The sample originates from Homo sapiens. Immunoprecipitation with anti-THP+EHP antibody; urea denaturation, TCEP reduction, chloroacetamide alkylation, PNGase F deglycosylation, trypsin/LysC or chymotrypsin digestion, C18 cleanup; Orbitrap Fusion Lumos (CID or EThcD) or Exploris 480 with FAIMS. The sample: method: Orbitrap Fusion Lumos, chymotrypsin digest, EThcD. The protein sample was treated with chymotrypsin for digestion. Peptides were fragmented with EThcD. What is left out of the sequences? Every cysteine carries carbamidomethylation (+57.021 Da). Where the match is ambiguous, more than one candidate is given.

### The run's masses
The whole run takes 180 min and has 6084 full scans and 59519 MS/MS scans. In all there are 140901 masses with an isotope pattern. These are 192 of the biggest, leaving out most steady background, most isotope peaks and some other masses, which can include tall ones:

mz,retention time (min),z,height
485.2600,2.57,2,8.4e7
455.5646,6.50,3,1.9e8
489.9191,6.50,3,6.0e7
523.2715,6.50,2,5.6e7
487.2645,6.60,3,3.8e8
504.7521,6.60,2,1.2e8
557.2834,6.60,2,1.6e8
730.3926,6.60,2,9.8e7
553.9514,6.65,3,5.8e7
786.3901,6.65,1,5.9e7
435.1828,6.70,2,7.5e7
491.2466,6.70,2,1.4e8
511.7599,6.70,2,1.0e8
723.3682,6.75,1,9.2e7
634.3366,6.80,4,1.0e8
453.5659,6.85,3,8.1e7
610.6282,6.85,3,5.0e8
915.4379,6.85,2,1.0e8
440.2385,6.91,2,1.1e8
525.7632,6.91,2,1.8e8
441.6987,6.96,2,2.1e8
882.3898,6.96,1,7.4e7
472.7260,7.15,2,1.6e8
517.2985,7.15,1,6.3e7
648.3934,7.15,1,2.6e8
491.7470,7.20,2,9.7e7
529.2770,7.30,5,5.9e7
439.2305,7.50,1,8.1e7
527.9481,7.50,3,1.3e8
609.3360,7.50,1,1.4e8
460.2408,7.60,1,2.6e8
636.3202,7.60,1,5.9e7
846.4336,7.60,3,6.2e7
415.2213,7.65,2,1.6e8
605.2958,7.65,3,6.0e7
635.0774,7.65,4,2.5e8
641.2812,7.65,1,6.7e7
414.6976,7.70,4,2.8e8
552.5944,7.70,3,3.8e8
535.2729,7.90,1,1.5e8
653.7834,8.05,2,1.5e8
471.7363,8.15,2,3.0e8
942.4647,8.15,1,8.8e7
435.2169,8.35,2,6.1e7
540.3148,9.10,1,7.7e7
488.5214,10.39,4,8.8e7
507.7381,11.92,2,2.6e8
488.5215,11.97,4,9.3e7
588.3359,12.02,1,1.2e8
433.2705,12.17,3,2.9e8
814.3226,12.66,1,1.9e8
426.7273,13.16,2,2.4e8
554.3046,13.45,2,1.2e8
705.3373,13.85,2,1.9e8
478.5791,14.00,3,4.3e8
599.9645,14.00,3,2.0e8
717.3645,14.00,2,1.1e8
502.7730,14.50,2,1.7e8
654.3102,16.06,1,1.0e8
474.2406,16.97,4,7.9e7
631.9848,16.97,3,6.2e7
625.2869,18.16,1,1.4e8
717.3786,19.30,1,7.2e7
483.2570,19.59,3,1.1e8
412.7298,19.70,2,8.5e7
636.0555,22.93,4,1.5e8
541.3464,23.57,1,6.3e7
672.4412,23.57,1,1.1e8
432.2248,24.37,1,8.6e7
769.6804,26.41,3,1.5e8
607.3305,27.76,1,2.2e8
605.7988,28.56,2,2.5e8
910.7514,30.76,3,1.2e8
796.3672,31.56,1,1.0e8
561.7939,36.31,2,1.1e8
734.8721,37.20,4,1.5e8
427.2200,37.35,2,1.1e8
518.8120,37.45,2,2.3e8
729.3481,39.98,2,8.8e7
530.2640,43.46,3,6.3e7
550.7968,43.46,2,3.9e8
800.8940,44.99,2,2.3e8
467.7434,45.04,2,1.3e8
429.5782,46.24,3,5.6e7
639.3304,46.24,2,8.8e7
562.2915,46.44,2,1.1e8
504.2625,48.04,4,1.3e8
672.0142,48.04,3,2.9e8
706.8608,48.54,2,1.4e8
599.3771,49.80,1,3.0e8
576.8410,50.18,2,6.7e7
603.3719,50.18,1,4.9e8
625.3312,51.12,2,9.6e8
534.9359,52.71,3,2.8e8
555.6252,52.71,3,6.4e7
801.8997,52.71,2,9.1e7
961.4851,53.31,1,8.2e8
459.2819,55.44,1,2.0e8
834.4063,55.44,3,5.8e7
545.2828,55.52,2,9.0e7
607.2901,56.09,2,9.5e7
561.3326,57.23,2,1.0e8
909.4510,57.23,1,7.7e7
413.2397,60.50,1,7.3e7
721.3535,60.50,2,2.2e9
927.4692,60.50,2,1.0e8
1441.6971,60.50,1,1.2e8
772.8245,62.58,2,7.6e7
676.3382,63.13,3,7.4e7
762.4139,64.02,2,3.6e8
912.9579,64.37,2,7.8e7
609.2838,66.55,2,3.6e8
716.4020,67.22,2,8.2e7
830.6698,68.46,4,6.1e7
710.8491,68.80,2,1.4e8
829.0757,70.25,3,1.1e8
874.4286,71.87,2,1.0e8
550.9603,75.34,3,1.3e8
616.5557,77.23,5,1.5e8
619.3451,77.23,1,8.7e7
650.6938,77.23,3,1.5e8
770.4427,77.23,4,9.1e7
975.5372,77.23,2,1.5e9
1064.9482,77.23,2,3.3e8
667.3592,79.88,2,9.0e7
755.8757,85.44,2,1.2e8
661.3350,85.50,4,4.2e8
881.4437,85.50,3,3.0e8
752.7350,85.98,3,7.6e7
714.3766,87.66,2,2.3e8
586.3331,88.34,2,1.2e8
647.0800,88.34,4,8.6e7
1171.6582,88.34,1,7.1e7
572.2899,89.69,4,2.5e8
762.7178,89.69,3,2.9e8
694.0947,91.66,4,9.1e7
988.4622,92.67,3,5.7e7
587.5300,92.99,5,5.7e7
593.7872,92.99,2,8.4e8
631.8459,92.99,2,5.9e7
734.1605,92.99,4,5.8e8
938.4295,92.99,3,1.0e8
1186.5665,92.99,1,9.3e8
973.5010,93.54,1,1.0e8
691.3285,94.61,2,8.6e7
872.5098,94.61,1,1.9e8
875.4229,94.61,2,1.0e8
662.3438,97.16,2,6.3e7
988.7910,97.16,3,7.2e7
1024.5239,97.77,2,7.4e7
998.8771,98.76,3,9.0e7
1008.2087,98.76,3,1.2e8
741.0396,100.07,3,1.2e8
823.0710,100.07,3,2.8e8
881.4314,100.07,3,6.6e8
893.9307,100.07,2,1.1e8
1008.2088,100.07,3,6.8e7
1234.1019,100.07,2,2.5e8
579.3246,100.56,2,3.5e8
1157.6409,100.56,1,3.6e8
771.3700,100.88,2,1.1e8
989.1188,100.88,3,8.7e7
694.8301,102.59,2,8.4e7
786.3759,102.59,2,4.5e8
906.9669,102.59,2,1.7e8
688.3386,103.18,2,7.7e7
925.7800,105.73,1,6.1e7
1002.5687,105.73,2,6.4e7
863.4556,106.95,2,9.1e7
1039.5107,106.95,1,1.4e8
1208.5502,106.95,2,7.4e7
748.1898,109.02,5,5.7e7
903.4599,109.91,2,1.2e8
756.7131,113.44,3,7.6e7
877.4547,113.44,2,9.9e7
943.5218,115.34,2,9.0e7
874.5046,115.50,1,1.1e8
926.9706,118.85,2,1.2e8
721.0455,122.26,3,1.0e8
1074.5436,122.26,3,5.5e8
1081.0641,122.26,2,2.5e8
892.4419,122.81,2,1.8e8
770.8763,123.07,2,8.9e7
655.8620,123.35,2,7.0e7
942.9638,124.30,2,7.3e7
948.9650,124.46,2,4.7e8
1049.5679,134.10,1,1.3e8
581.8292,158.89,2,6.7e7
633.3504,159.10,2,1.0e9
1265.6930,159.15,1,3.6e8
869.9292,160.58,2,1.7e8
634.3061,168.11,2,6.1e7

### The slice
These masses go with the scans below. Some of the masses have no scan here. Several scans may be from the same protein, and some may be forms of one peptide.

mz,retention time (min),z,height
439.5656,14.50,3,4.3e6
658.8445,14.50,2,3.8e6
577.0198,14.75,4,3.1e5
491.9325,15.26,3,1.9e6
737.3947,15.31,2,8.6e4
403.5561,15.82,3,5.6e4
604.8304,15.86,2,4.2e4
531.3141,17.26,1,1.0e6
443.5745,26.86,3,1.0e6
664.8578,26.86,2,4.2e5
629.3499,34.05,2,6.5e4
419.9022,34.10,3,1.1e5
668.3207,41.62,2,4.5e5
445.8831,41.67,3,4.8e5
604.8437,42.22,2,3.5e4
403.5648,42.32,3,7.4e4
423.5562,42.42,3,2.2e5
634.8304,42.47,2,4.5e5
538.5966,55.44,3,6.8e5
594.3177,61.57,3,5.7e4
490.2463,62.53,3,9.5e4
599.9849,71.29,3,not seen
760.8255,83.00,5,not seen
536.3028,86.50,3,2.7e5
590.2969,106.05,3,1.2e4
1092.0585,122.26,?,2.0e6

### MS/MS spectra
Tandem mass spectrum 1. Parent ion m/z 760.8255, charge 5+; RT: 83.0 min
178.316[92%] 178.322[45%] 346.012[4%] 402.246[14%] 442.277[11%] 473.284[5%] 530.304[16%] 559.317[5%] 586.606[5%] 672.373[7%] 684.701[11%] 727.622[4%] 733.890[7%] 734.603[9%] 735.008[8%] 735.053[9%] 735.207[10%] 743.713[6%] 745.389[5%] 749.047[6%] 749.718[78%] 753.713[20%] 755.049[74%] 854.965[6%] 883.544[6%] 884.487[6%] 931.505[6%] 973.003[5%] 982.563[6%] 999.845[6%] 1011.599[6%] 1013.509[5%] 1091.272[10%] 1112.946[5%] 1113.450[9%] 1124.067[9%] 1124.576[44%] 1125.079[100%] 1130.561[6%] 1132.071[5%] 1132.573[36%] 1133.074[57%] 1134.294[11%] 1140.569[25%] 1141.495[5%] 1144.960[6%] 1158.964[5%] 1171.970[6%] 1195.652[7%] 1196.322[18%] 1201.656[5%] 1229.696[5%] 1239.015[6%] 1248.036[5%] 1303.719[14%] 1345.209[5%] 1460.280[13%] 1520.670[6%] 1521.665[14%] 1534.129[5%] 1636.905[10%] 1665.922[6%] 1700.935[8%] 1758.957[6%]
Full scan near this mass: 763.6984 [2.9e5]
What it could be:
- AKANAGKPKDPTFIPAPIQAKTSPVDEKALQDQLVL | 0.90
Source protein: Angiotensinogen (AGT, P01019)
Marked peaks:
178.316[92%][n/a] 178.322[45%][n/a] 346.012[4%][n/a] 402.246[14%][c4] 442.277[11%][c9++] 473.284[5%][c5] 530.304[16%][c6] 559.317[5%][n/a] 586.606[5%][n/a] 672.373[7%][c13++] 684.701[11%][n/a] 727.622[4%][n/a] 733.890[7%][n/a] 734.603[9%][n/a] 735.008[8%][n/a] 735.053[9%][n/a] 735.207[10%][n/a] 743.713[6%][n/a] 745.389[5%][n/a] 749.047[6%][n/a] 749.718[78%][n/a] 753.713[20%][n/a] 755.049[74%][n/a] 854.965[6%][n/a] 883.544[6%][c9] 884.487[6%][z16++] 931.505[6%][n/a] 973.003[5%][n/a] 982.563[6%][n/a] 999.845[6%][n/a] 1011.599[6%][z9] 1013.509[5%][n/a] 1091.272[10%][z30+++] 1112.946[5%][n/a] 1113.450[9%][n/a] 1124.067[9%][n/a] 1124.576[44%][n/a] 1125.079[100%][n/a] 1130.561[6%][n/a] 1132.071[5%][n/a] 1132.573[36%][n/a] 1133.074[57%][n/a] 1134.294[11%][n/a] 1140.569[25%][n/a] 1141.495[5%][n/a] 1144.960[6%][n/a] 1158.964[5%][n/a] 1171.970[6%][z33+++] 1195.652[7%][z34+++] 1196.322[18%][c34+++] 1201.656[5%][n/a] 1229.696[5%][z23++] 1239.015[6%][n/a] 1248.036[5%][n/a] 1303.719[14%][n/a] 1345.209[5%][n/a] 1460.280[13%][n/a] 1520.670[6%][n/a] 1521.665[14%][n/a] 1534.129[5%][n/a] 1636.905[10%][n/a] 1665.922[6%][n/a] 1700.935[8%][n/a] 1758.957[6%][n/a]

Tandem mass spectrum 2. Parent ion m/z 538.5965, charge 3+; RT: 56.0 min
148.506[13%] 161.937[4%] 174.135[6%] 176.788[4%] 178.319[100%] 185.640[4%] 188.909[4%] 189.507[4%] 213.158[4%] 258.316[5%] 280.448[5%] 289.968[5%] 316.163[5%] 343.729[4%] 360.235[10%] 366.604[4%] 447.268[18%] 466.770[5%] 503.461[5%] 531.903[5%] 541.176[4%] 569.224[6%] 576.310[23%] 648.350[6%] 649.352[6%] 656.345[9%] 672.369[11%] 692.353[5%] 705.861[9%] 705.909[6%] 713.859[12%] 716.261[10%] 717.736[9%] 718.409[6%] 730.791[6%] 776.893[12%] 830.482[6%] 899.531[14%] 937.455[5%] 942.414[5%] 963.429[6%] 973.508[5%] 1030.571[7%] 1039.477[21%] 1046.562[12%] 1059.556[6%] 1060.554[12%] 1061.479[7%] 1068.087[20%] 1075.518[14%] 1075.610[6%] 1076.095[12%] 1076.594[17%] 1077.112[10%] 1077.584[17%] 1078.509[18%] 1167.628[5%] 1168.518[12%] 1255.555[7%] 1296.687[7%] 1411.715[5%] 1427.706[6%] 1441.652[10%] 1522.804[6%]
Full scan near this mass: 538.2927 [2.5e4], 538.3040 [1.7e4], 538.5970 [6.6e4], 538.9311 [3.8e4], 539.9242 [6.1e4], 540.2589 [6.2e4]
What it could be:
- RSVSELPIM[Oxidation]HQDW | 0.98
Marked peaks:
148.506[13%][n/a] 161.937[4%][n/a] 174.135[6%][c1] 176.788[4%][n/a] 178.319[100%][n/a] 185.640[4%][n/a] 188.909[4%][n/a] 189.507[4%][n/a] 213.158[4%][n/a] 258.316[5%][n/a] 280.448[5%][n/a] 289.968[5%][n/a] 316.163[5%][n/a] 343.729[4%][n/a] 360.235[10%][c3] 366.604[4%][n/a] 447.268[18%][c4] 466.770[5%][n/a] 503.461[5%][n/a] 531.903[5%][n/a] 541.176[4%][n/a] 569.224[6%][z4] 576.310[23%][c5] 648.350[6%][n/a] 649.352[6%][n/a] 656.345[9%][c11++] 672.369[11%][b6] 692.353[5%][n/a] 705.861[9%][n/a] 705.909[6%][n/a] 713.859[12%][c12++] 716.261[10%][z5] 717.736[9%][n/a] 718.409[6%][n/a] 730.791[6%][n/a] 776.893[12%][n/a] 830.482[6%][n/a] 899.531[14%][c8] 937.455[5%][n/a] 942.414[5%][y7] 963.429[6%][n/a] 973.508[5%][n/a] 1030.571[7%][n/a] 1039.477[21%][z8] 1046.562[12%][c9] 1059.556[6%][n/a] 1060.554[12%][n/a] 1061.479[7%][n/a] 1068.087[20%][n/a] 1075.518[14%][n/a] 1075.610[6%][n/a] 1076.095[12%][n/a] 1076.594[17%][n/a] 1077.112[10%][n/a] 1077.584[17%][n/a] 1078.509[18%][n/a] 1167.628[5%][n/a] 1168.518[12%][z9] 1255.555[7%][z10] 1296.687[7%][n/a] 1411.715[5%][n/a] 1427.706[6%][n/a] 1441.652[10%][z12] 1522.804[6%][n/a]

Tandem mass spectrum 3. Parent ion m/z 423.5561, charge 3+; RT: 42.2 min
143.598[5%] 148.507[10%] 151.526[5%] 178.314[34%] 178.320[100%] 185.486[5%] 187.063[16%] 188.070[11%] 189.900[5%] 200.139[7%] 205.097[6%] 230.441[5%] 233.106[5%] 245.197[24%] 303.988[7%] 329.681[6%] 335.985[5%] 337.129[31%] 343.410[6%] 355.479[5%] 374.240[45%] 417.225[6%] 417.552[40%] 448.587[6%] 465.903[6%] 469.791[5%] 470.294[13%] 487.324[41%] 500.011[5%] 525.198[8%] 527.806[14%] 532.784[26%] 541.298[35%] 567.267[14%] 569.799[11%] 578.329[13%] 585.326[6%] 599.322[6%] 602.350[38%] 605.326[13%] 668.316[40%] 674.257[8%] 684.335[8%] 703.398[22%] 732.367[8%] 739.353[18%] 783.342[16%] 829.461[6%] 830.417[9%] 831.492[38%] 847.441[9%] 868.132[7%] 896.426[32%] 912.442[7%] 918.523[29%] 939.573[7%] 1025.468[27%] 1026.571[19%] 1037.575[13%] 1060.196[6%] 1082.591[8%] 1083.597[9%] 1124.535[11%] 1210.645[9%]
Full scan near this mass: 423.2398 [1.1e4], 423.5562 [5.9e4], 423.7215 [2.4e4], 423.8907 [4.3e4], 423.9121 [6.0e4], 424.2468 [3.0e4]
What it could be:
- KVEIDTKSYW | 0.95
Source protein: Transthyretin (TTR, P02766)
Marked peaks:
143.598[5%][n/a] 148.507[10%][n/a] 151.526[5%][n/a] 178.314[34%][n/a] 178.320[100%][n/a] 185.486[5%][n/a] 187.063[16%][n/a] 188.070[11%][n/a] 189.900[5%][n/a] 200.139[7%][n/a] 205.097[6%][y1] 230.441[5%][n/a] 233.106[5%][n/a] 245.197[24%][c2] 303.988[7%][n/a] 329.681[6%][n/a] 335.985[5%][n/a] 337.129[31%][n/a] 343.410[6%][n/a] 355.479[5%][n/a] 374.240[45%][c3] 417.225[6%][n/a] 417.552[40%][precursor-H2O+++] 448.587[6%][n/a] 465.903[6%][n/a] 469.791[5%][n/a] 470.294[13%][b4] 487.324[41%][c4] 500.011[5%][n/a] 525.198[8%][n/a] 527.806[14%][n/a] 532.784[26%][b9++] 541.298[35%][c9++] 567.267[14%][z4] 569.799[11%][n/a] 578.329[13%][n/a] 585.326[6%][b5] 599.322[6%][n/a] 602.350[38%][c5] 605.326[13%][n/a] 668.316[40%][z5] 674.257[8%][n/a] 684.335[8%][y5] 703.398[22%][c6] 732.367[8%][n/a] 739.353[18%][n/a] 783.342[16%][z6] 829.461[6%][n/a] 830.417[9%][n/a] 831.492[38%][c7] 847.441[9%][n/a] 868.132[7%][n/a] 896.426[32%][z7] 912.442[7%][y7] 918.523[29%][c8] 939.573[7%][n/a] 1025.468[27%][z8] 1026.571[19%][n/a] 1037.575[13%][n/a] 1060.196[6%][n/a] 1082.591[8%][n/a] 1083.597[9%][n/a] 1124.535[11%][z9] 1210.645[9%][n/a]

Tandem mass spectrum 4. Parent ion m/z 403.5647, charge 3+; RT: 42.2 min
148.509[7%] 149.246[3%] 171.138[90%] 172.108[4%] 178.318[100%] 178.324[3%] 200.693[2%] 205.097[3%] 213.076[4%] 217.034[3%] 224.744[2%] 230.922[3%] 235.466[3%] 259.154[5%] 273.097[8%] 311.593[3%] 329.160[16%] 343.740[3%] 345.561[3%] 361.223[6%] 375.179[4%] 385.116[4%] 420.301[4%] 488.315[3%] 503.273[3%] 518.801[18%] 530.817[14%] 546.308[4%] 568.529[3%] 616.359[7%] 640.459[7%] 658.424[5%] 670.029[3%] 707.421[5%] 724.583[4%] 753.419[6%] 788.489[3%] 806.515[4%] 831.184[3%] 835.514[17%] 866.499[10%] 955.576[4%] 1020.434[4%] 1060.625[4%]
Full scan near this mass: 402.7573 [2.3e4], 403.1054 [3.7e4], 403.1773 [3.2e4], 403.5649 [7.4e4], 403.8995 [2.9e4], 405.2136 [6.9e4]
What it could be:
- TAPGLHLKQPF | 0.99
Source protein: Angiotensinogen (AGT, P01019)
Marked peaks:
148.509[7%][n/a] 149.246[3%][n/a] 171.138[90%][n/a] 172.108[4%][n/a] 178.318[100%][n/a] 178.324[3%][n/a] 200.693[2%][n/a] 205.097[3%][n/a] 213.076[4%][n/a] 217.034[3%][n/a] 224.744[2%][n/a] 230.922[3%][n/a] 235.466[3%][n/a] 259.154[5%][n/a] 273.097[8%][n/a] 311.593[3%][n/a] 329.160[16%][n/a] 343.740[3%][n/a] 345.561[3%][n/a] 361.223[6%][n/a] 375.179[4%][z3] 385.116[4%][n/a] 420.301[4%][n/a] 488.315[3%][n/a] 503.273[3%][z4] 518.801[18%][y9++] 530.817[14%][c10++] 546.308[4%][z10++] 568.529[3%][n/a] 616.359[7%][z5] 640.459[7%][n/a] 658.424[5%][n/a] 670.029[3%][n/a] 707.421[5%][c7] 724.583[4%][n/a] 753.419[6%][z6] 788.489[3%][n/a] 806.515[4%][n/a] 831.184[3%][n/a] 835.514[17%][c8] 866.499[10%][z7] 955.576[4%][n/a] 1020.434[4%][n/a] 1060.625[4%][c10]

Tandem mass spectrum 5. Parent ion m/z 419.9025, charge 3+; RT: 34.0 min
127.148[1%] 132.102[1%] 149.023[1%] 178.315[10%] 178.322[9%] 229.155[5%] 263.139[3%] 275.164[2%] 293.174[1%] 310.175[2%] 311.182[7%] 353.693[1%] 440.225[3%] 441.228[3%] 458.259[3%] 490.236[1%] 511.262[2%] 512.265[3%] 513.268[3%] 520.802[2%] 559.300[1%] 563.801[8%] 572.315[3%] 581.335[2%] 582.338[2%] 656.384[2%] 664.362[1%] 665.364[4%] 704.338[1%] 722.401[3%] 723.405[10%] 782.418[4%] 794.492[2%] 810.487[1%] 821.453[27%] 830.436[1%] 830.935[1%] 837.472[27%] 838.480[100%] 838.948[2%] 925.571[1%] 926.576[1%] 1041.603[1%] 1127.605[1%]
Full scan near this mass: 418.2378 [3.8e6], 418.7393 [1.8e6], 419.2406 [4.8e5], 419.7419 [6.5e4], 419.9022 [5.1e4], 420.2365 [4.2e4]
What it could be:
- SNDRIRVGEVL | 0.90
Source protein: Angiotensinogen (AGT, P01019)
Marked peaks:
127.148[1%][n/a] 132.102[1%][y1] 149.023[1%][n/a] 178.315[10%][n/a] 178.322[9%][n/a] 229.155[5%][n/a] 263.139[3%][n/a] 275.164[2%][n/a] 293.174[1%][n/a] 310.175[2%][n/a] 311.182[7%][n/a] 353.693[1%][n/a] 440.225[3%][n/a] 441.228[3%][b8-NH3++] 458.259[3%][c8++] 490.236[1%][c4] 511.262[2%][n/a] 512.265[3%][n/a] 513.268[3%][n/a] 520.802[2%][z9++] 559.300[1%][n/a] 563.801[8%][b10++] 572.315[3%][c10++] 581.335[2%][n/a] 582.338[2%][n/a] 656.384[2%][z6] 664.362[1%][n/a] 665.364[4%][n/a] 704.338[1%][n/a] 722.401[3%][n/a] 723.405[10%][n/a] 782.418[4%][n/a] 794.492[2%][n/a] 810.487[1%][n/a] 821.453[27%][n/a] 830.436[1%][n/a] 830.935[1%][n/a] 837.472[27%][n/a] 838.480[100%][n/a] 838.948[2%][n/a] 925.571[1%][z8] 926.576[1%][z8+H] 1041.603[1%][z9+H] 1127.605[1%][n/a]

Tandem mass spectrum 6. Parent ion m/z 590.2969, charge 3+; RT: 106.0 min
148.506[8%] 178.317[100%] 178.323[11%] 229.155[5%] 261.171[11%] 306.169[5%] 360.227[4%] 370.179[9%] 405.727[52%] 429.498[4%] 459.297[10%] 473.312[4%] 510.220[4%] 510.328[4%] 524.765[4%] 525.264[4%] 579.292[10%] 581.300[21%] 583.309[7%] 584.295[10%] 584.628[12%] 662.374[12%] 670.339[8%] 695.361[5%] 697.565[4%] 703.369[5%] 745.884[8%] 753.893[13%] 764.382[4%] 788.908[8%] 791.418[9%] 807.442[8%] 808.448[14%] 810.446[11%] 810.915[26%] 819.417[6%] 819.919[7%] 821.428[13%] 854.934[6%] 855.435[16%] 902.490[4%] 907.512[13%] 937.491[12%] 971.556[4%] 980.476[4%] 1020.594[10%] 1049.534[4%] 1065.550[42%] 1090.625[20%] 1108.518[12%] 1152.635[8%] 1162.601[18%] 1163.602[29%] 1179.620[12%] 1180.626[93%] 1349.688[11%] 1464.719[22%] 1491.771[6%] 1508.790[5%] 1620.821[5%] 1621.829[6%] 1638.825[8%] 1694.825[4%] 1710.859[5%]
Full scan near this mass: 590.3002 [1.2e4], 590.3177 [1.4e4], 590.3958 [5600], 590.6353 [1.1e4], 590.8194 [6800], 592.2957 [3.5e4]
What it could be:
- DFTELDVAAEKIDRF | 0.99
Source protein: Angiotensinogen (AGT, P01019)
Marked peaks:
148.506[8%][n/a] 178.317[100%][n/a] 178.323[11%][n/a] 229.155[5%][n/a] 261.171[11%][n/a] 306.169[5%][z2] 360.227[4%][n/a] 370.179[9%][n/a] 405.727[52%][n/a] 429.498[4%][n/a] 459.297[10%][n/a] 473.312[4%][n/a] 510.220[4%][c4] 510.328[4%][n/a] 524.765[4%][n/a] 525.264[4%][n/a] 579.292[10%][n/a] 581.300[21%][n/a] 583.309[7%][n/a] 584.295[10%][precursor-H2O+++] 584.628[12%][precursor-H2O+++ 13C] 662.374[12%][z5] 670.339[8%][n/a] 695.361[5%][z12++] 697.565[4%][n/a] 703.369[5%][y12++] 745.884[8%][z13++] 753.893[13%][y13++] 764.382[4%][n/a] 788.908[8%][n/a] 791.418[9%][z6] 807.442[8%][y6] 808.448[14%][n/a] 810.446[11%][n/a] 810.915[26%][c14++] 819.417[6%][z14++] 819.919[7%][z14++ 13C] 821.428[13%][n/a] 854.934[6%][n/a] 855.435[16%][n/a] 902.490[4%][n/a] 907.512[13%][n/a] 937.491[12%][n/a] 971.556[4%][n/a] 980.476[4%][n/a] 1020.594[10%][n/a] 1049.534[4%][n/a] 1065.550[42%][n/a] 1090.625[20%][n/a] 1108.518[12%][c10] 1152.635[8%][n/a] 1162.601[18%][n/a] 1163.602[29%][y10] 1179.620[12%][n/a] 1180.626[93%][n/a] 1349.688[11%][c12] 1464.719[22%][c13] 1491.771[6%][z13+H] 1508.790[5%][n/a] 1620.821[5%][c14] 1621.829[6%][c14 13C] 1638.825[8%][n/a] 1694.825[4%][n/a] 1710.859[5%][n/a]

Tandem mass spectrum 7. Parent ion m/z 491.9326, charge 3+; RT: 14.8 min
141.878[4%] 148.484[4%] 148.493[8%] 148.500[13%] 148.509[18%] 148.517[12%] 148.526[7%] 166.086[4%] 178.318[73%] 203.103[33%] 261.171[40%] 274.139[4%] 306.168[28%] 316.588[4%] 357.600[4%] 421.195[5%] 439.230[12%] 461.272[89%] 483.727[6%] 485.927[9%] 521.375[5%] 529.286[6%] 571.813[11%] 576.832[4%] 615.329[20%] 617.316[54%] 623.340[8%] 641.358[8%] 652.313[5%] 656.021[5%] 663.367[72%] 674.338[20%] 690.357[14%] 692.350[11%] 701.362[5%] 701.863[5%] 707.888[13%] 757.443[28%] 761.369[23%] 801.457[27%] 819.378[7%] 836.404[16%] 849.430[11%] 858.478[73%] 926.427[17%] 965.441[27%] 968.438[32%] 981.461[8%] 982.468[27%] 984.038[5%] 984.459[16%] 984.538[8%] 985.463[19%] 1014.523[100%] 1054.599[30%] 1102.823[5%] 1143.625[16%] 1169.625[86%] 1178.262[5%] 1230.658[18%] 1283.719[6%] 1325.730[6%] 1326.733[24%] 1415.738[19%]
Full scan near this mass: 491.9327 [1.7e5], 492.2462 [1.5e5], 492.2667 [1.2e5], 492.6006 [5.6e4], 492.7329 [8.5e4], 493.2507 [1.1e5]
What it could be:
- EVSKRPSGVPDRF | 0.99
Source protein: Immunoglobulin lambda variable 2-8 (IGLV2-8, P01709)
Marked peaks:
141.878[4%][n/a] 148.484[4%][n/a] 148.493[8%][n/a] 148.500[13%][n/a] 148.509[18%][n/a] 148.517[12%][n/a] 148.526[7%][n/a] 166.086[4%][y1] 178.318[73%][n/a] 203.103[33%][n/a] 261.171[40%][n/a] 274.139[4%][n/a] 306.168[28%][z2] 316.588[4%][n/a] 357.600[4%][n/a] 421.195[5%][z3] 439.230[12%][n/a] 461.272[89%][c4] 483.727[6%][n/a] 485.927[9%][precursor-H2O+++] 521.375[5%][n/a] 529.286[6%][n/a] 571.813[11%][z10++] 576.832[4%][n/a] 615.329[20%][z11++] 617.316[54%][z5] 623.340[8%][y11++] 641.358[8%][n/a] 652.313[5%][n/a] 656.021[5%][n/a] 663.367[72%][c12++] 674.338[20%][z6] 690.357[14%][y6] 692.350[11%][n/a] 701.362[5%][n/a] 701.863[5%][n/a] 707.888[13%][n/a] 757.443[28%][n/a] 761.369[23%][z7] 801.457[27%][c7] 819.378[7%][n/a] 836.404[16%][n/a] 849.430[11%][n/a] 858.478[73%][c8] 926.427[17%][n/a] 965.441[27%][n/a] 968.438[32%][n/a] 981.461[8%][n/a] 982.468[27%][n/a] 984.038[5%][n/a] 984.459[16%][n/a] 984.538[8%][n/a] 985.463[19%][n/a] 1014.523[100%][z9] 1054.599[30%][c10] 1102.823[5%][n/a] 1143.625[16%][z10+H] 1169.625[86%][c11] 1178.262[5%][n/a] 1230.658[18%][z11+H] 1283.719[6%][n/a] 1325.730[6%][c12] 1326.733[24%][y12-H2O] 1415.738[19%][n/a]

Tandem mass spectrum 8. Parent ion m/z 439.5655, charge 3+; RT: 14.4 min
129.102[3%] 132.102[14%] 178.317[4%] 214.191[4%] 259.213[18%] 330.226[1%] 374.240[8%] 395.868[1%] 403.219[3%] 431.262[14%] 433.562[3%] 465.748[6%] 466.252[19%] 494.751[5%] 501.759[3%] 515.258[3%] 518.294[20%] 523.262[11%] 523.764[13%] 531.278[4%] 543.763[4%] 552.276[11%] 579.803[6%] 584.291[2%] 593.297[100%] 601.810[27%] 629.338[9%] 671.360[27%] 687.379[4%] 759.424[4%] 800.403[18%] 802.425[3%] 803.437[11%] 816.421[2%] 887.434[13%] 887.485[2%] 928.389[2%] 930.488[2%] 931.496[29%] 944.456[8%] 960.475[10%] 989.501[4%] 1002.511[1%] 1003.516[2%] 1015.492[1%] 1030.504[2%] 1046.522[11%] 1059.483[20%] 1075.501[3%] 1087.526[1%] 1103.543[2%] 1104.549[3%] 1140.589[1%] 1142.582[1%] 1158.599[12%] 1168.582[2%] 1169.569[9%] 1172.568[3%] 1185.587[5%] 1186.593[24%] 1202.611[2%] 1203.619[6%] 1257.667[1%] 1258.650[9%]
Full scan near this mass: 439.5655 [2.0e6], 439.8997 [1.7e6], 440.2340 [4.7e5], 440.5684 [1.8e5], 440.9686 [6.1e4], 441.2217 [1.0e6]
What it could be:
- KIDGSEQRDGVL | 0.90
- KIDGSERQDGVL | 0.10
These differ by one swap of neighbours.
Marked peaks (first sequence):
129.102[3%][n/a] 132.102[14%][y1] 178.317[4%][n/a] 214.191[4%][a2] 259.213[18%][c2] 330.226[1%][n/a] 374.240[8%][c3] 395.868[1%][n/a] 403.219[3%][y4] 431.262[14%][c4] 433.562[3%][precursor-H2O+++] 465.748[6%][n/a] 466.252[19%][c8++] 494.751[5%][n/a] 501.759[3%][n/a] 515.258[3%][n/a] 518.294[20%][c5] 523.262[11%][n/a] 523.764[13%][c9++] 531.278[4%][n/a] 543.763[4%][b10++] 552.276[11%][c10++] 579.803[6%][n/a] 584.291[2%][b11-H2O++] 593.297[100%][b11++] 601.810[27%][c11++] 629.338[9%][n/a] 671.360[27%][z6] 687.379[4%][y6] 759.424[4%][n/a] 800.403[18%][z7] 802.425[3%][n/a] 803.437[11%][n/a] 816.421[2%][y7] 887.434[13%][z8] 887.485[2%][n/a] 928.389[2%][n/a] 930.488[2%][c8-H] 931.496[29%][c8] 944.456[8%][z9] 960.475[10%][y9] 989.501[4%][n/a] 1002.511[1%][n/a] 1003.516[2%][n/a] 1015.492[1%][n/a] 1030.504[2%][n/a] 1046.522[11%][c9] 1059.483[20%][z10] 1075.501[3%][y10] 1087.526[1%][n/a] 1103.543[2%][c10] 1104.549[3%][n/a] 1140.589[1%][n/a] 1142.582[1%][n/a] 1158.599[12%][n/a] 1168.582[2%][n/a] 1169.569[9%][n/a] 1172.568[3%][z11] 1185.587[5%][b11] 1186.593[24%][n/a] 1202.611[2%][c11] 1203.619[6%][n/a] 1257.667[1%][n/a] 1258.650[9%][n/a]

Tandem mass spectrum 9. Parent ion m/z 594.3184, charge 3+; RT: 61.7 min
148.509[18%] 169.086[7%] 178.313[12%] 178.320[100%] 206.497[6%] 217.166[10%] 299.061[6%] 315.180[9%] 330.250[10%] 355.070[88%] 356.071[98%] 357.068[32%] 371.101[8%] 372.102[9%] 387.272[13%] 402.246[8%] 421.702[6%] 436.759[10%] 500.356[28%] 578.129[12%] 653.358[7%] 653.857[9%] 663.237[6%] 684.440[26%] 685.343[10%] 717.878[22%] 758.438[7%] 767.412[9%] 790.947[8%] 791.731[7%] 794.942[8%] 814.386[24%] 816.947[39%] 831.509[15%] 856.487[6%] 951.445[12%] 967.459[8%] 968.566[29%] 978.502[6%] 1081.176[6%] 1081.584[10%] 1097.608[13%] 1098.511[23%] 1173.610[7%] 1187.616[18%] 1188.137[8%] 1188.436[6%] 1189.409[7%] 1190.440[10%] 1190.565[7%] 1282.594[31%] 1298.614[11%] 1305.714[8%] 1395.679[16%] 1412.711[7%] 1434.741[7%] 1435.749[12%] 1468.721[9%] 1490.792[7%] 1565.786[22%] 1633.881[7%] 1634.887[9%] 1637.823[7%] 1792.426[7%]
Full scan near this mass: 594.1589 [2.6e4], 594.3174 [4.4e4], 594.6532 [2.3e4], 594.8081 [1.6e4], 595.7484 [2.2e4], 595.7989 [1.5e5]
What it could be:
- KALGISPFHEHAEVVF | 0.99
Source protein: Transthyretin (TTR, P02766)
Marked peaks:
148.509[18%][n/a] 169.086[7%][n/a] 178.313[12%][n/a] 178.320[100%][n/a] 206.497[6%][n/a] 217.166[10%][c2] 299.061[6%][n/a] 315.180[9%][n/a] 330.250[10%][c3] 355.070[88%][n/a] 356.071[98%][n/a] 357.068[32%][n/a] 371.101[8%][n/a] 372.102[9%][n/a] 387.272[13%][c4] 402.246[8%][n/a] 421.702[6%][n/a] 436.759[10%][n/a] 500.356[28%][c5] 578.129[12%][n/a] 653.358[7%][c12++] 653.857[9%][c12++ 13C] 663.237[6%][n/a] 684.440[26%][c7] 685.343[10%][z6] 717.878[22%][c13++] 758.438[7%][n/a] 767.412[9%][c14++] 790.947[8%][n/a] 791.731[7%][n/a] 794.942[8%][n/a] 814.386[24%][z7] 816.947[39%][c15++] 831.509[15%][c8] 856.487[6%][n/a] 951.445[12%][z8] 967.459[8%][y8] 968.566[29%][c9] 978.502[6%][n/a] 1081.176[6%][n/a] 1081.584[10%][n/a] 1097.608[13%][c10] 1098.511[23%][z9] 1173.610[7%][n/a] 1187.616[18%][n/a] 1188.137[8%][n/a] 1188.436[6%][n/a] 1189.409[7%][n/a] 1190.440[10%][n/a] 1190.565[7%][n/a] 1282.594[31%][z11] 1298.614[11%][y11] 1305.714[8%][c12] 1395.679[16%][z12] 1412.711[7%][n/a] 1434.741[7%][c13] 1435.749[12%][n/a] 1468.721[9%][y13] 1490.792[7%][n/a] 1565.786[22%][z14] 1633.881[7%][n/a] 1634.887[9%][n/a] 1637.823[7%][z15+H] 1792.426[7%][n/a]

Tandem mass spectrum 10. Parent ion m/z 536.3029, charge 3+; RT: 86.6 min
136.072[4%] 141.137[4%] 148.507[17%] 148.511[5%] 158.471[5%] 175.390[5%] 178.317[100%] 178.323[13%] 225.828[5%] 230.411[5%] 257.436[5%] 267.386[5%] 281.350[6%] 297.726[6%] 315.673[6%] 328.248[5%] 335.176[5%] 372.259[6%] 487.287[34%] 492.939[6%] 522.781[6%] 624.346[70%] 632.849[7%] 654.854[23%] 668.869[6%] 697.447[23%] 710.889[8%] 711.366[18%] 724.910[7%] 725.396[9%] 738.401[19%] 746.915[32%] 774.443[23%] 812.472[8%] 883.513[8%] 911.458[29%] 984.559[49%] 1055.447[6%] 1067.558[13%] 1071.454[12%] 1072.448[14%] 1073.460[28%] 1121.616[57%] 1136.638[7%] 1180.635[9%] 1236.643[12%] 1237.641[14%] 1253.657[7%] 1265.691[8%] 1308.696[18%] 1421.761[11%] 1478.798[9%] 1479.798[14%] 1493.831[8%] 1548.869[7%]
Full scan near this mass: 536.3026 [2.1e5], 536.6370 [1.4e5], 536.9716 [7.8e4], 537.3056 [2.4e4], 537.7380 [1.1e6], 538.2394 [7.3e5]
What it could be:
- LGALDHTADRLQAIL | 0.99
Source protein: Angiotensinogen (AGT, P01019)
Marked peaks:
136.072[4%][n/a] 141.137[4%][n/a] 148.507[17%][n/a] 148.511[5%][n/a] 158.471[5%][n/a] 175.390[5%][n/a] 178.317[100%][n/a] 178.323[13%][n/a] 225.828[5%][n/a] 230.411[5%][n/a] 257.436[5%][n/a] 267.386[5%][n/a] 281.350[6%][n/a] 297.726[6%][n/a] 315.673[6%][n/a] 328.248[5%][n/a] 335.176[5%][n/a] 372.259[6%][c4] 487.287[34%][c5] 492.939[6%][n/a] 522.781[6%][n/a] 624.346[70%][c6] 632.849[7%][n/a] 654.854[23%][c12++] 668.869[6%][n/a] 697.447[23%][z6] 710.889[8%][z13++] 711.366[18%][n/a] 724.910[7%][n/a] 725.396[9%][c7] 738.401[19%][b14++] 746.915[32%][c14++] 774.443[23%][n/a] 812.472[8%][z7] 883.513[8%][z8] 911.458[29%][c9] 984.559[49%][z9] 1055.447[6%][n/a] 1067.558[13%][c10] 1071.454[12%][n/a] 1072.448[14%][n/a] 1073.460[28%][n/a] 1121.616[57%][z10] 1136.638[7%][n/a] 1180.635[9%][c11] 1236.643[12%][z11] 1237.641[14%][z11 13C] 1253.657[7%][n/a] 1265.691[8%][n/a] 1308.696[18%][c12] 1421.761[11%][n/a] 1478.798[9%][z14+H] 1479.798[14%][z14+H 13C] 1493.831[8%][n/a] 1548.869[7%][n/a]

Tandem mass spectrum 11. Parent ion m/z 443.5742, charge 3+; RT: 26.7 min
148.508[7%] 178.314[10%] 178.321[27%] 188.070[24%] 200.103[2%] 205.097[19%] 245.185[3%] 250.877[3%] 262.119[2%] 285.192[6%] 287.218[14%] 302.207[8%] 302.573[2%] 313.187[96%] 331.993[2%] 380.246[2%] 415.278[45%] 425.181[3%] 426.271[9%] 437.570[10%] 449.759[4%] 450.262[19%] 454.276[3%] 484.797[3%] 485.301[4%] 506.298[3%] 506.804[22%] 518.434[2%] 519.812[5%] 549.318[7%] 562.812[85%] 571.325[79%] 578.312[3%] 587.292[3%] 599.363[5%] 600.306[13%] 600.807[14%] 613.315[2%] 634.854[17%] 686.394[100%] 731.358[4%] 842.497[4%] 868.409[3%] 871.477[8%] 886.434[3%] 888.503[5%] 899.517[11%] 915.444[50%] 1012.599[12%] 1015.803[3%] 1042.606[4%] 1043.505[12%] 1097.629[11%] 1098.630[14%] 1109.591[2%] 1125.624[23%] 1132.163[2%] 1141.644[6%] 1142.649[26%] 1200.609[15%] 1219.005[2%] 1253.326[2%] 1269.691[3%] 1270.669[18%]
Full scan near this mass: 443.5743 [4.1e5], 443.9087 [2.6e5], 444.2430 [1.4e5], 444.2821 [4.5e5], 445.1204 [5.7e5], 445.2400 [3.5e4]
What it could be:
- IRQSPSRGLEW | 0.99
Source protein: Immunoglobulin heavy variable 6-1 (IGHV6-1, A0A0B4J1U7)
Marked peaks:
148.508[7%][n/a] 178.314[10%][n/a] 178.321[27%][n/a] 188.070[24%][n/a] 200.103[2%][n/a] 205.097[19%][y1] 245.185[3%][n/a] 250.877[3%][n/a] 262.119[2%][n/a] 285.192[6%][n/a] 287.218[14%][c2] 302.207[8%][n/a] 302.573[2%][n/a] 313.187[96%][n/a] 331.993[2%][n/a] 380.246[2%][n/a] 415.278[45%][c3] 425.181[3%][n/a] 426.271[9%][n/a] 437.570[10%][precursor-H2O+++] 449.759[4%][n/a] 450.262[19%][c8++] 454.276[3%][n/a] 484.797[3%][n/a] 485.301[4%][n/a] 506.298[3%][n/a] 506.804[22%][c9++] 518.434[2%][n/a] 519.812[5%][n/a] 549.318[7%][n/a] 562.812[85%][b10++] 571.325[79%][c10++] 578.312[3%][n/a] 587.292[3%][n/a] 599.363[5%][c5] 600.306[13%][z10++] 600.807[14%][z10++ 13C] 613.315[2%][n/a] 634.854[17%][n/a] 686.394[100%][c6] 731.358[4%][z6] 842.497[4%][c7] 868.409[3%][n/a] 871.477[8%][n/a] 886.434[3%][n/a] 888.503[5%][n/a] 899.517[11%][c8] 915.444[50%][z8] 1012.599[12%][c9] 1015.803[3%][n/a] 1042.606[4%][n/a] 1043.505[12%][z9] 1097.629[11%][n/a] 1098.630[14%][n/a] 1109.591[2%][n/a] 1125.624[23%][n/a] 1132.163[2%][n/a] 1141.644[6%][c10] 1142.649[26%][n/a] 1200.609[15%][z10+H] 1219.005[2%][n/a] 1253.326[2%][n/a] 1269.691[3%][n/a] 1270.669[18%][n/a]

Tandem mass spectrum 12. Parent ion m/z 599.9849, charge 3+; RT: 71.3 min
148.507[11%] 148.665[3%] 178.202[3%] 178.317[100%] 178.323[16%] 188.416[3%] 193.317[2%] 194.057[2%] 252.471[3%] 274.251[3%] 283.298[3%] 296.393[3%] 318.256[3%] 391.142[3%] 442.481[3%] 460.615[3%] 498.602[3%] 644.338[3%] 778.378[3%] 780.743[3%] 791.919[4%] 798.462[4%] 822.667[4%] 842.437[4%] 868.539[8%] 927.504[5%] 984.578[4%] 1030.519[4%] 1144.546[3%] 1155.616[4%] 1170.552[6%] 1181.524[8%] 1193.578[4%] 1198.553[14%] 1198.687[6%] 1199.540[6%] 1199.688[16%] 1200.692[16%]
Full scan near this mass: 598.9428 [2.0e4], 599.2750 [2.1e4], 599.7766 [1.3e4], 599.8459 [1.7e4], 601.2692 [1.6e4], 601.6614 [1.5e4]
What it could be:
- LIQPHYASDLDKVEGL | 0.90
Source protein: Angiotensinogen (AGT, P01019)
Marked peaks:
148.507[11%][n/a] 148.665[3%][n/a] 178.202[3%][n/a] 178.317[100%][n/a] 178.323[16%][n/a] 188.416[3%][n/a] 193.317[2%][n/a] 194.057[2%][n/a] 252.471[3%][n/a] 274.251[3%][n/a] 283.298[3%][n/a] 296.393[3%][n/a] 318.256[3%][n/a] 391.142[3%][n/a] 442.481[3%][n/a] 460.615[3%][n/a] 498.602[3%][n/a] 644.338[3%][z6] 778.378[3%][z14++] 780.743[3%][n/a] 791.919[4%][n/a] 798.462[4%][n/a] 822.667[4%][n/a] 842.437[4%][c15++] 868.539[8%][n/a] 927.504[5%][c8] 984.578[4%][n/a] 1030.519[4%][z10] 1144.546[3%][n/a] 1155.616[4%][c10] 1170.552[6%][n/a] 1181.524[8%][n/a] 1193.578[4%][z11] 1198.553[14%][n/a] 1198.687[6%][n/a] 1199.540[6%][n/a] 1199.688[16%][n/a] 1200.692[16%][n/a]

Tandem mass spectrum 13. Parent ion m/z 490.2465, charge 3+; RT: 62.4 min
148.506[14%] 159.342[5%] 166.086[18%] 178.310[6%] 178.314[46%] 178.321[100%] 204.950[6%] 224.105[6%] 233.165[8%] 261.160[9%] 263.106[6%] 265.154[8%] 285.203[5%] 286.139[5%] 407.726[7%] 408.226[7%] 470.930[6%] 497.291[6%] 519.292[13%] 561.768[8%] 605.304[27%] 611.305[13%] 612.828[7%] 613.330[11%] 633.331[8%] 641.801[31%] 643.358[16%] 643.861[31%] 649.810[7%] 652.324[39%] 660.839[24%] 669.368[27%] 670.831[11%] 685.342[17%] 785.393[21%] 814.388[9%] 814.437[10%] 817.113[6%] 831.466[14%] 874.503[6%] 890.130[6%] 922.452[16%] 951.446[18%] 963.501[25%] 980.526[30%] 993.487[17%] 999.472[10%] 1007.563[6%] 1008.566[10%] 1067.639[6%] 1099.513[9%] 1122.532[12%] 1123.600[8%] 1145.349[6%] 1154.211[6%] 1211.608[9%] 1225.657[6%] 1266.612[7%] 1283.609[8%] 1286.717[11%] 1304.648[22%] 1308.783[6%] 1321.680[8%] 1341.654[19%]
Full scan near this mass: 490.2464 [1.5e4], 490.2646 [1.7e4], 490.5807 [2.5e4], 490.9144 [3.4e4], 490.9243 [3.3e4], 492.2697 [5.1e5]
Compared with scan 9, this peptide measures about 312.22 Da lighter. Recurring here: scan 9's z6, z7 and z8. Moved by the same mass, divided by the ion's charge: scan 9's c8 to 519.29 (c5 here), c10 to 785.39 (c7 here), c12 to 993.49 (c9 here), c13 to 1122.53 (c10 here), c13++ to 561.77 (c10++ here).
What it could be:
- GISPFHEHAEVVF | 0.99
Source protein: Transthyretin (TTR, P02766)
Marked peaks:
148.506[14%][n/a] 159.342[5%][n/a] 166.086[18%][y1] 178.310[6%][n/a] 178.314[46%][n/a] 178.321[100%][n/a] 204.950[6%][n/a] 224.105[6%][n/a] 233.165[8%][n/a] 261.160[9%][n/a] 263.106[6%][n/a] 265.154[8%][y2] 285.203[5%][n/a] 286.139[5%][n/a] 407.726[7%][n/a] 408.226[7%][n/a] 470.930[6%][n/a] 497.291[6%][n/a] 519.292[13%][c5] 561.768[8%][c10++] 605.304[27%][n/a] 611.305[13%][c11++] 612.828[7%][n/a] 613.330[11%][n/a] 633.331[8%][n/a] 641.801[31%][z11++] 643.358[16%][n/a] 643.861[31%][n/a] 649.810[7%][y11++] 652.324[39%][b12++] 660.839[24%][c12++] 669.368[27%][n/a] 670.831[11%][n/a] 685.342[17%][z6] 785.393[21%][c7] 814.388[9%][z7] 814.437[10%][n/a] 817.113[6%][n/a] 831.466[14%][n/a] 874.503[6%][n/a] 890.130[6%][n/a] 922.452[16%][c8] 951.446[18%][z8] 963.501[25%][n/a] 980.526[30%][n/a] 993.487[17%][c9] 999.472[10%][n/a] 1007.563[6%][n/a] 1008.566[10%][n/a] 1067.639[6%][n/a] 1099.513[9%][z9+H] 1122.532[12%][c10] 1123.600[8%][n/a] 1145.349[6%][n/a] 1154.211[6%][n/a] 1211.608[9%][n/a] 1225.657[6%][n/a] 1266.612[7%][n/a] 1283.609[8%][z11+H] 1286.717[11%][n/a] 1304.648[22%][n/a] 1308.783[6%][n/a] 1321.680[8%][n/a] 1341.654[19%][n/a]

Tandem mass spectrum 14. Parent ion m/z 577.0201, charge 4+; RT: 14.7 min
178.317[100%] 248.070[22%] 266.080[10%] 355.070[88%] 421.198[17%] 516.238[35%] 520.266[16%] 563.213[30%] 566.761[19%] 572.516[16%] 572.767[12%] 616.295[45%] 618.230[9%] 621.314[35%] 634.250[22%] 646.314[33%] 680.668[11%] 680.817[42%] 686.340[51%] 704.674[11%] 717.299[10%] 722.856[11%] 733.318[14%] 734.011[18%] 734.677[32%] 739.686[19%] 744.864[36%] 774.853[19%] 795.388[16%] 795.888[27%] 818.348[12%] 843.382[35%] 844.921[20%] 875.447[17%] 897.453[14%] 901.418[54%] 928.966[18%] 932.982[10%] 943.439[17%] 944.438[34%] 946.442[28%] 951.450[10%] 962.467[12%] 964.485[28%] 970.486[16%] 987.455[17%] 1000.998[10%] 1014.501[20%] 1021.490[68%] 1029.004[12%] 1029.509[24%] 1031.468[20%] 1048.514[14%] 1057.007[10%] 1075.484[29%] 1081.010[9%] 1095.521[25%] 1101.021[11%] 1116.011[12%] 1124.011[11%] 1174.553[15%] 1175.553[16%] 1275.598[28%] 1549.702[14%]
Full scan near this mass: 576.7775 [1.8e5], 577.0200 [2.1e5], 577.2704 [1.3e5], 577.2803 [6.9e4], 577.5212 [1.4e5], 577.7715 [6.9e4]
What it could be:
- SCRVTHEGSTVEKTVAPAECS | 0.99
Source protein: Immunoglobulin lambda constant 7 (IGLC7, A0M8Q6)
Marked peaks:
178.317[100%][n/a] 248.070[22%][b2] 266.080[10%][y2] 355.070[88%][n/a] 421.198[17%][c3] 516.238[35%][c9++] 520.266[16%][c4] 563.213[30%][y5] 566.761[19%][c10++] 572.516[16%][precursor-H2O++++] 572.767[12%][precursor-NH3++++] 616.295[45%][c11++] 618.230[9%][z6] 621.314[35%][c5] 634.250[22%][y6] 646.314[33%][y12++] 680.668[11%][b19+++] 680.817[42%][c12++] 686.340[51%][c19+++] 704.674[11%][n/a] 717.299[10%][z7] 722.856[11%][n/a] 733.318[14%][y7] 734.011[18%][b20+++] 734.677[32%][z20+++] 739.686[19%][c20+++] 744.864[36%][c13++] 774.853[19%][z15++] 795.388[16%][c14++] 795.888[27%][c14++ 13C] 818.348[12%][z8] 843.382[35%][z16++] 844.921[20%][c15++] 875.447[17%][n/a] 897.453[14%][n/a] 901.418[54%][n/a] 928.966[18%][c17++] 932.982[10%][n/a] 943.439[17%][z18++] 944.438[34%][c8] 946.442[28%][z9] 951.450[10%][y18++] 962.467[12%][y9] 964.485[28%][c18++] 970.486[16%][n/a] 987.455[17%][n/a] 1000.998[10%][n/a] 1014.501[20%][n/a] 1021.490[68%][z19++] 1029.004[12%][c19++] 1029.509[24%][y19++] 1031.468[20%][c9] 1048.514[14%][n/a] 1057.007[10%][n/a] 1075.484[29%][z10] 1081.010[9%][n/a] 1095.521[25%][n/a] 1101.021[11%][n/a] 1116.011[12%][n/a] 1124.011[11%][n/a] 1174.553[15%][z11] 1175.553[16%][z11+H] 1275.598[28%][z12] 1549.702[14%][z15+H]

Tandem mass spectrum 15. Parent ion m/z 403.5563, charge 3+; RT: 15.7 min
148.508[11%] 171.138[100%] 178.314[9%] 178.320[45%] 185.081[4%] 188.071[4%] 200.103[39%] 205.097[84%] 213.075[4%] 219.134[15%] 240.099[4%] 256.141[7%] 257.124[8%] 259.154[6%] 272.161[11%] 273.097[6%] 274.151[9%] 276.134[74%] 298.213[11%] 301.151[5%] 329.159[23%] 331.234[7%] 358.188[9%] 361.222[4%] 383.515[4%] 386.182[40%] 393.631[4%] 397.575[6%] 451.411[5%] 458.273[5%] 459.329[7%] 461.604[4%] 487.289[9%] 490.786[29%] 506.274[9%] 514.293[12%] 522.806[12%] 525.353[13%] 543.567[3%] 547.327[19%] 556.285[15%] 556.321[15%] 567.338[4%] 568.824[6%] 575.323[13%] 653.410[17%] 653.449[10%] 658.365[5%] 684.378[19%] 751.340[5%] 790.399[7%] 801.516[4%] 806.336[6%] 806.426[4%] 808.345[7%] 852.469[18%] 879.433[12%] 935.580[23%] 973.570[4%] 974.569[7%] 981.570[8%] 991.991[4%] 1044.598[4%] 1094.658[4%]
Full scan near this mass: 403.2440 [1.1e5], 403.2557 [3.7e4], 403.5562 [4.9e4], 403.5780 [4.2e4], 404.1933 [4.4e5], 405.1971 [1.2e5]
What it could be:
- VTIKKDVDGAY | 0.90
Source protein: Keratin, type II cytoskeletal 1 (KRT1, P04264) (or a close relative), a common contaminant
Marked peaks:
148.508[11%][n/a] 171.138[100%][n/a] 178.314[9%][n/a] 178.320[45%][n/a] 185.081[4%][n/a] 188.071[4%][n/a] 200.103[39%][n/a] 205.097[84%][n/a] 213.075[4%][n/a] 219.134[15%][n/a] 240.099[4%][n/a] 256.141[7%][n/a] 257.124[8%][n/a] 259.154[6%][n/a] 272.161[11%][n/a] 273.097[6%][n/a] 274.151[9%][n/a] 276.134[74%][n/a] 298.213[11%][n/a] 301.151[5%][n/a] 329.159[23%][n/a] 331.234[7%][c3] 358.188[9%][n/a] 361.222[4%][n/a] 383.515[4%][n/a] 386.182[40%][n/a] 393.631[4%][n/a] 397.575[6%][n/a] 451.411[5%][n/a] 458.273[5%][n/a] 459.329[7%][c4] 461.604[4%][n/a] 487.289[9%][c9++] 490.786[29%][n/a] 506.274[9%][n/a] 514.293[12%][b10++] 522.806[12%][c10++] 525.353[13%][n/a] 543.567[3%][n/a] 547.327[19%][n/a] 556.285[15%][n/a] 556.321[15%][n/a] 567.338[4%][n/a] 568.824[6%][n/a] 575.323[13%][n/a] 653.410[17%][n/a] 653.449[10%][n/a] 658.365[5%][n/a] 684.378[19%][n/a] 751.340[5%][z7] 790.399[7%][n/a] 801.516[4%][c7] 806.336[6%][n/a] 806.426[4%][n/a] 808.345[7%][n/a] 852.469[18%][n/a] 879.433[12%][z8] 935.580[23%][n/a] 973.570[4%][c9] 974.569[7%][n/a] 981.570[8%][n/a] 991.991[4%][n/a] 1044.598[4%][c10] 1094.658[4%][n/a]

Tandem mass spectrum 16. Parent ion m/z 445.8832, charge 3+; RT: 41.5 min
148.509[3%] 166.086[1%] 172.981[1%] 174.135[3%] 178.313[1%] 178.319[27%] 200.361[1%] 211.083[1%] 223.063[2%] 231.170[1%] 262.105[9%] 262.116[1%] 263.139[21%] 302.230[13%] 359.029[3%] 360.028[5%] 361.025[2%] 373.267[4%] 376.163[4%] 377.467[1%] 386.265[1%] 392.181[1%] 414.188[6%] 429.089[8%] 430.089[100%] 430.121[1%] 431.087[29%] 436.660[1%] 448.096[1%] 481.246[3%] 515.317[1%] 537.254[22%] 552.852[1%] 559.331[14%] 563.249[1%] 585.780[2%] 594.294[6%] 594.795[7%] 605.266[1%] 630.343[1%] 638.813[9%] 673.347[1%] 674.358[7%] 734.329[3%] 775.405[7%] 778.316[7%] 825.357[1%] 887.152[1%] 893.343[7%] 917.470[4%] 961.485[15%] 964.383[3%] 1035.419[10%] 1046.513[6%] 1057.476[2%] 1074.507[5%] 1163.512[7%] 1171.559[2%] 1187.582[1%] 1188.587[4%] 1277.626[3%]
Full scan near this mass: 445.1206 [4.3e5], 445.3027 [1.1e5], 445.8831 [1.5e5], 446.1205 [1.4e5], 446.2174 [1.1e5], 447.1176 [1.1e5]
What it could be:
- RKAADDTWEPF | 0.99
Source protein: Transthyretin (TTR, P02766)
Marked peaks:
148.509[3%][n/a] 166.086[1%][y1] 172.981[1%][n/a] 174.135[3%][c1] 178.313[1%][n/a] 178.319[27%][n/a] 200.361[1%][n/a] 211.083[1%][n/a] 223.063[2%][n/a] 231.170[1%][n/a] 262.105[9%][n/a] 262.116[1%][n/a] 263.139[21%][y2] 302.230[13%][c2] 359.029[3%][n/a] 360.028[5%][n/a] 361.025[2%][n/a] 373.267[4%][c3] 376.163[4%][z3] 377.467[1%][n/a] 386.265[1%][n/a] 392.181[1%][y3] 414.188[6%][n/a] 429.089[8%][n/a] 430.089[100%][n/a] 430.121[1%][n/a] 431.087[29%][n/a] 436.660[1%][n/a] 448.096[1%][n/a] 481.246[3%][c8++] 515.317[1%][n/a] 537.254[22%][b9++] 552.852[1%][n/a] 559.331[14%][c5] 563.249[1%][z4+H] 585.780[2%][b10++] 594.294[6%][c10++] 594.795[7%][c10++ 13C] 605.266[1%][n/a] 630.343[1%][n/a] 638.813[9%][n/a] 673.347[1%][c6-H] 674.358[7%][c6] 734.329[3%][n/a] 775.405[7%][c7] 778.316[7%][z6] 825.357[1%][n/a] 887.152[1%][n/a] 893.343[7%][z7] 917.470[4%][n/a] 961.485[15%][c8] 964.383[3%][z8] 1035.419[10%][z9] 1046.513[6%][n/a] 1057.476[2%][n/a] 1074.507[5%][n/a] 1163.512[7%][z10] 1171.559[2%][n/a] 1187.582[1%][c10] 1188.587[4%][n/a] 1277.626[3%][n/a]

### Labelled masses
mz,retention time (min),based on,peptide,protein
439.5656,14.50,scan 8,KIDGSEQRDGVL,-
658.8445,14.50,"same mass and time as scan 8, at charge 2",KIDGSEQRDGVL,-
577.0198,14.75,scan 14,SCRVTHEGSTVEKTVAPAECS,IGLC7
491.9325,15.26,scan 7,EVSKRPSGVPDRF,IGLV2-8
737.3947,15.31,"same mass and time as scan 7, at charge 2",EVSKRPSGVPDRF,IGLV2-8
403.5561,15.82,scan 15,VTIKKDVDGAY,"KRT1 (or a close relative), a contaminant"
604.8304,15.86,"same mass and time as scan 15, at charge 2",VTIKKDVDGAY,"KRT1 (or a close relative), a contaminant"
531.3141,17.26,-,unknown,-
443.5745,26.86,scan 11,IRQSPSRGLEW,IGHV6-1
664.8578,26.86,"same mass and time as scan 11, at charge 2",IRQSPSRGLEW,IGHV6-1
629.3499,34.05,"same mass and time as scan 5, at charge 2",SNDRIRVGEVL,AGT
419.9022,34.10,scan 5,SNDRIRVGEVL,AGT
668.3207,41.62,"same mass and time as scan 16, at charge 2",RKAADDTWEPF,TTR
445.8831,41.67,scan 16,RKAADDTWEPF,TTR
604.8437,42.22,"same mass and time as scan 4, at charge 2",TAPGLHLKQPF,AGT
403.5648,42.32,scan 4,TAPGLHLKQPF,AGT
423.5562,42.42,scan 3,KVEIDTKSYW,TTR
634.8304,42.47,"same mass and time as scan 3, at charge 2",KVEIDTKSYW,TTR
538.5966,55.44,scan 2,RSVSELPIM[Oxidation]HQDW,-
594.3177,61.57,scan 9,KALGISPFHEHAEVVF,TTR
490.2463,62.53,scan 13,GISPFHEHAEVVF,TTR
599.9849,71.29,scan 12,LIQPHYASDLDKVEGL,AGT
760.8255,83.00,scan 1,AKANAGKPKDPTFIPAPIQAKTSPVDEKALQDQLVL,AGT
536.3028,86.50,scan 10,LGALDHTADRLQAIL,AGT
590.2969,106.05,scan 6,DFTELDVAAEKIDRF,AGT
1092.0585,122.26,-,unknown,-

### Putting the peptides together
- Scans 1, 4, 5, 6, 10 and 12: 6 peptides of Angiotensinogen (AGT, P01019). These scans cover residues 46-81, 139-153, 204-214, 231-245, 335-350 and 406-416 of its 476 residues.
- Scans 3, 9, 13 and 16: 4 peptides of Transthyretin (TTR, P02766). These scans cover residues 54-64 and 90-115 of its 147 residues.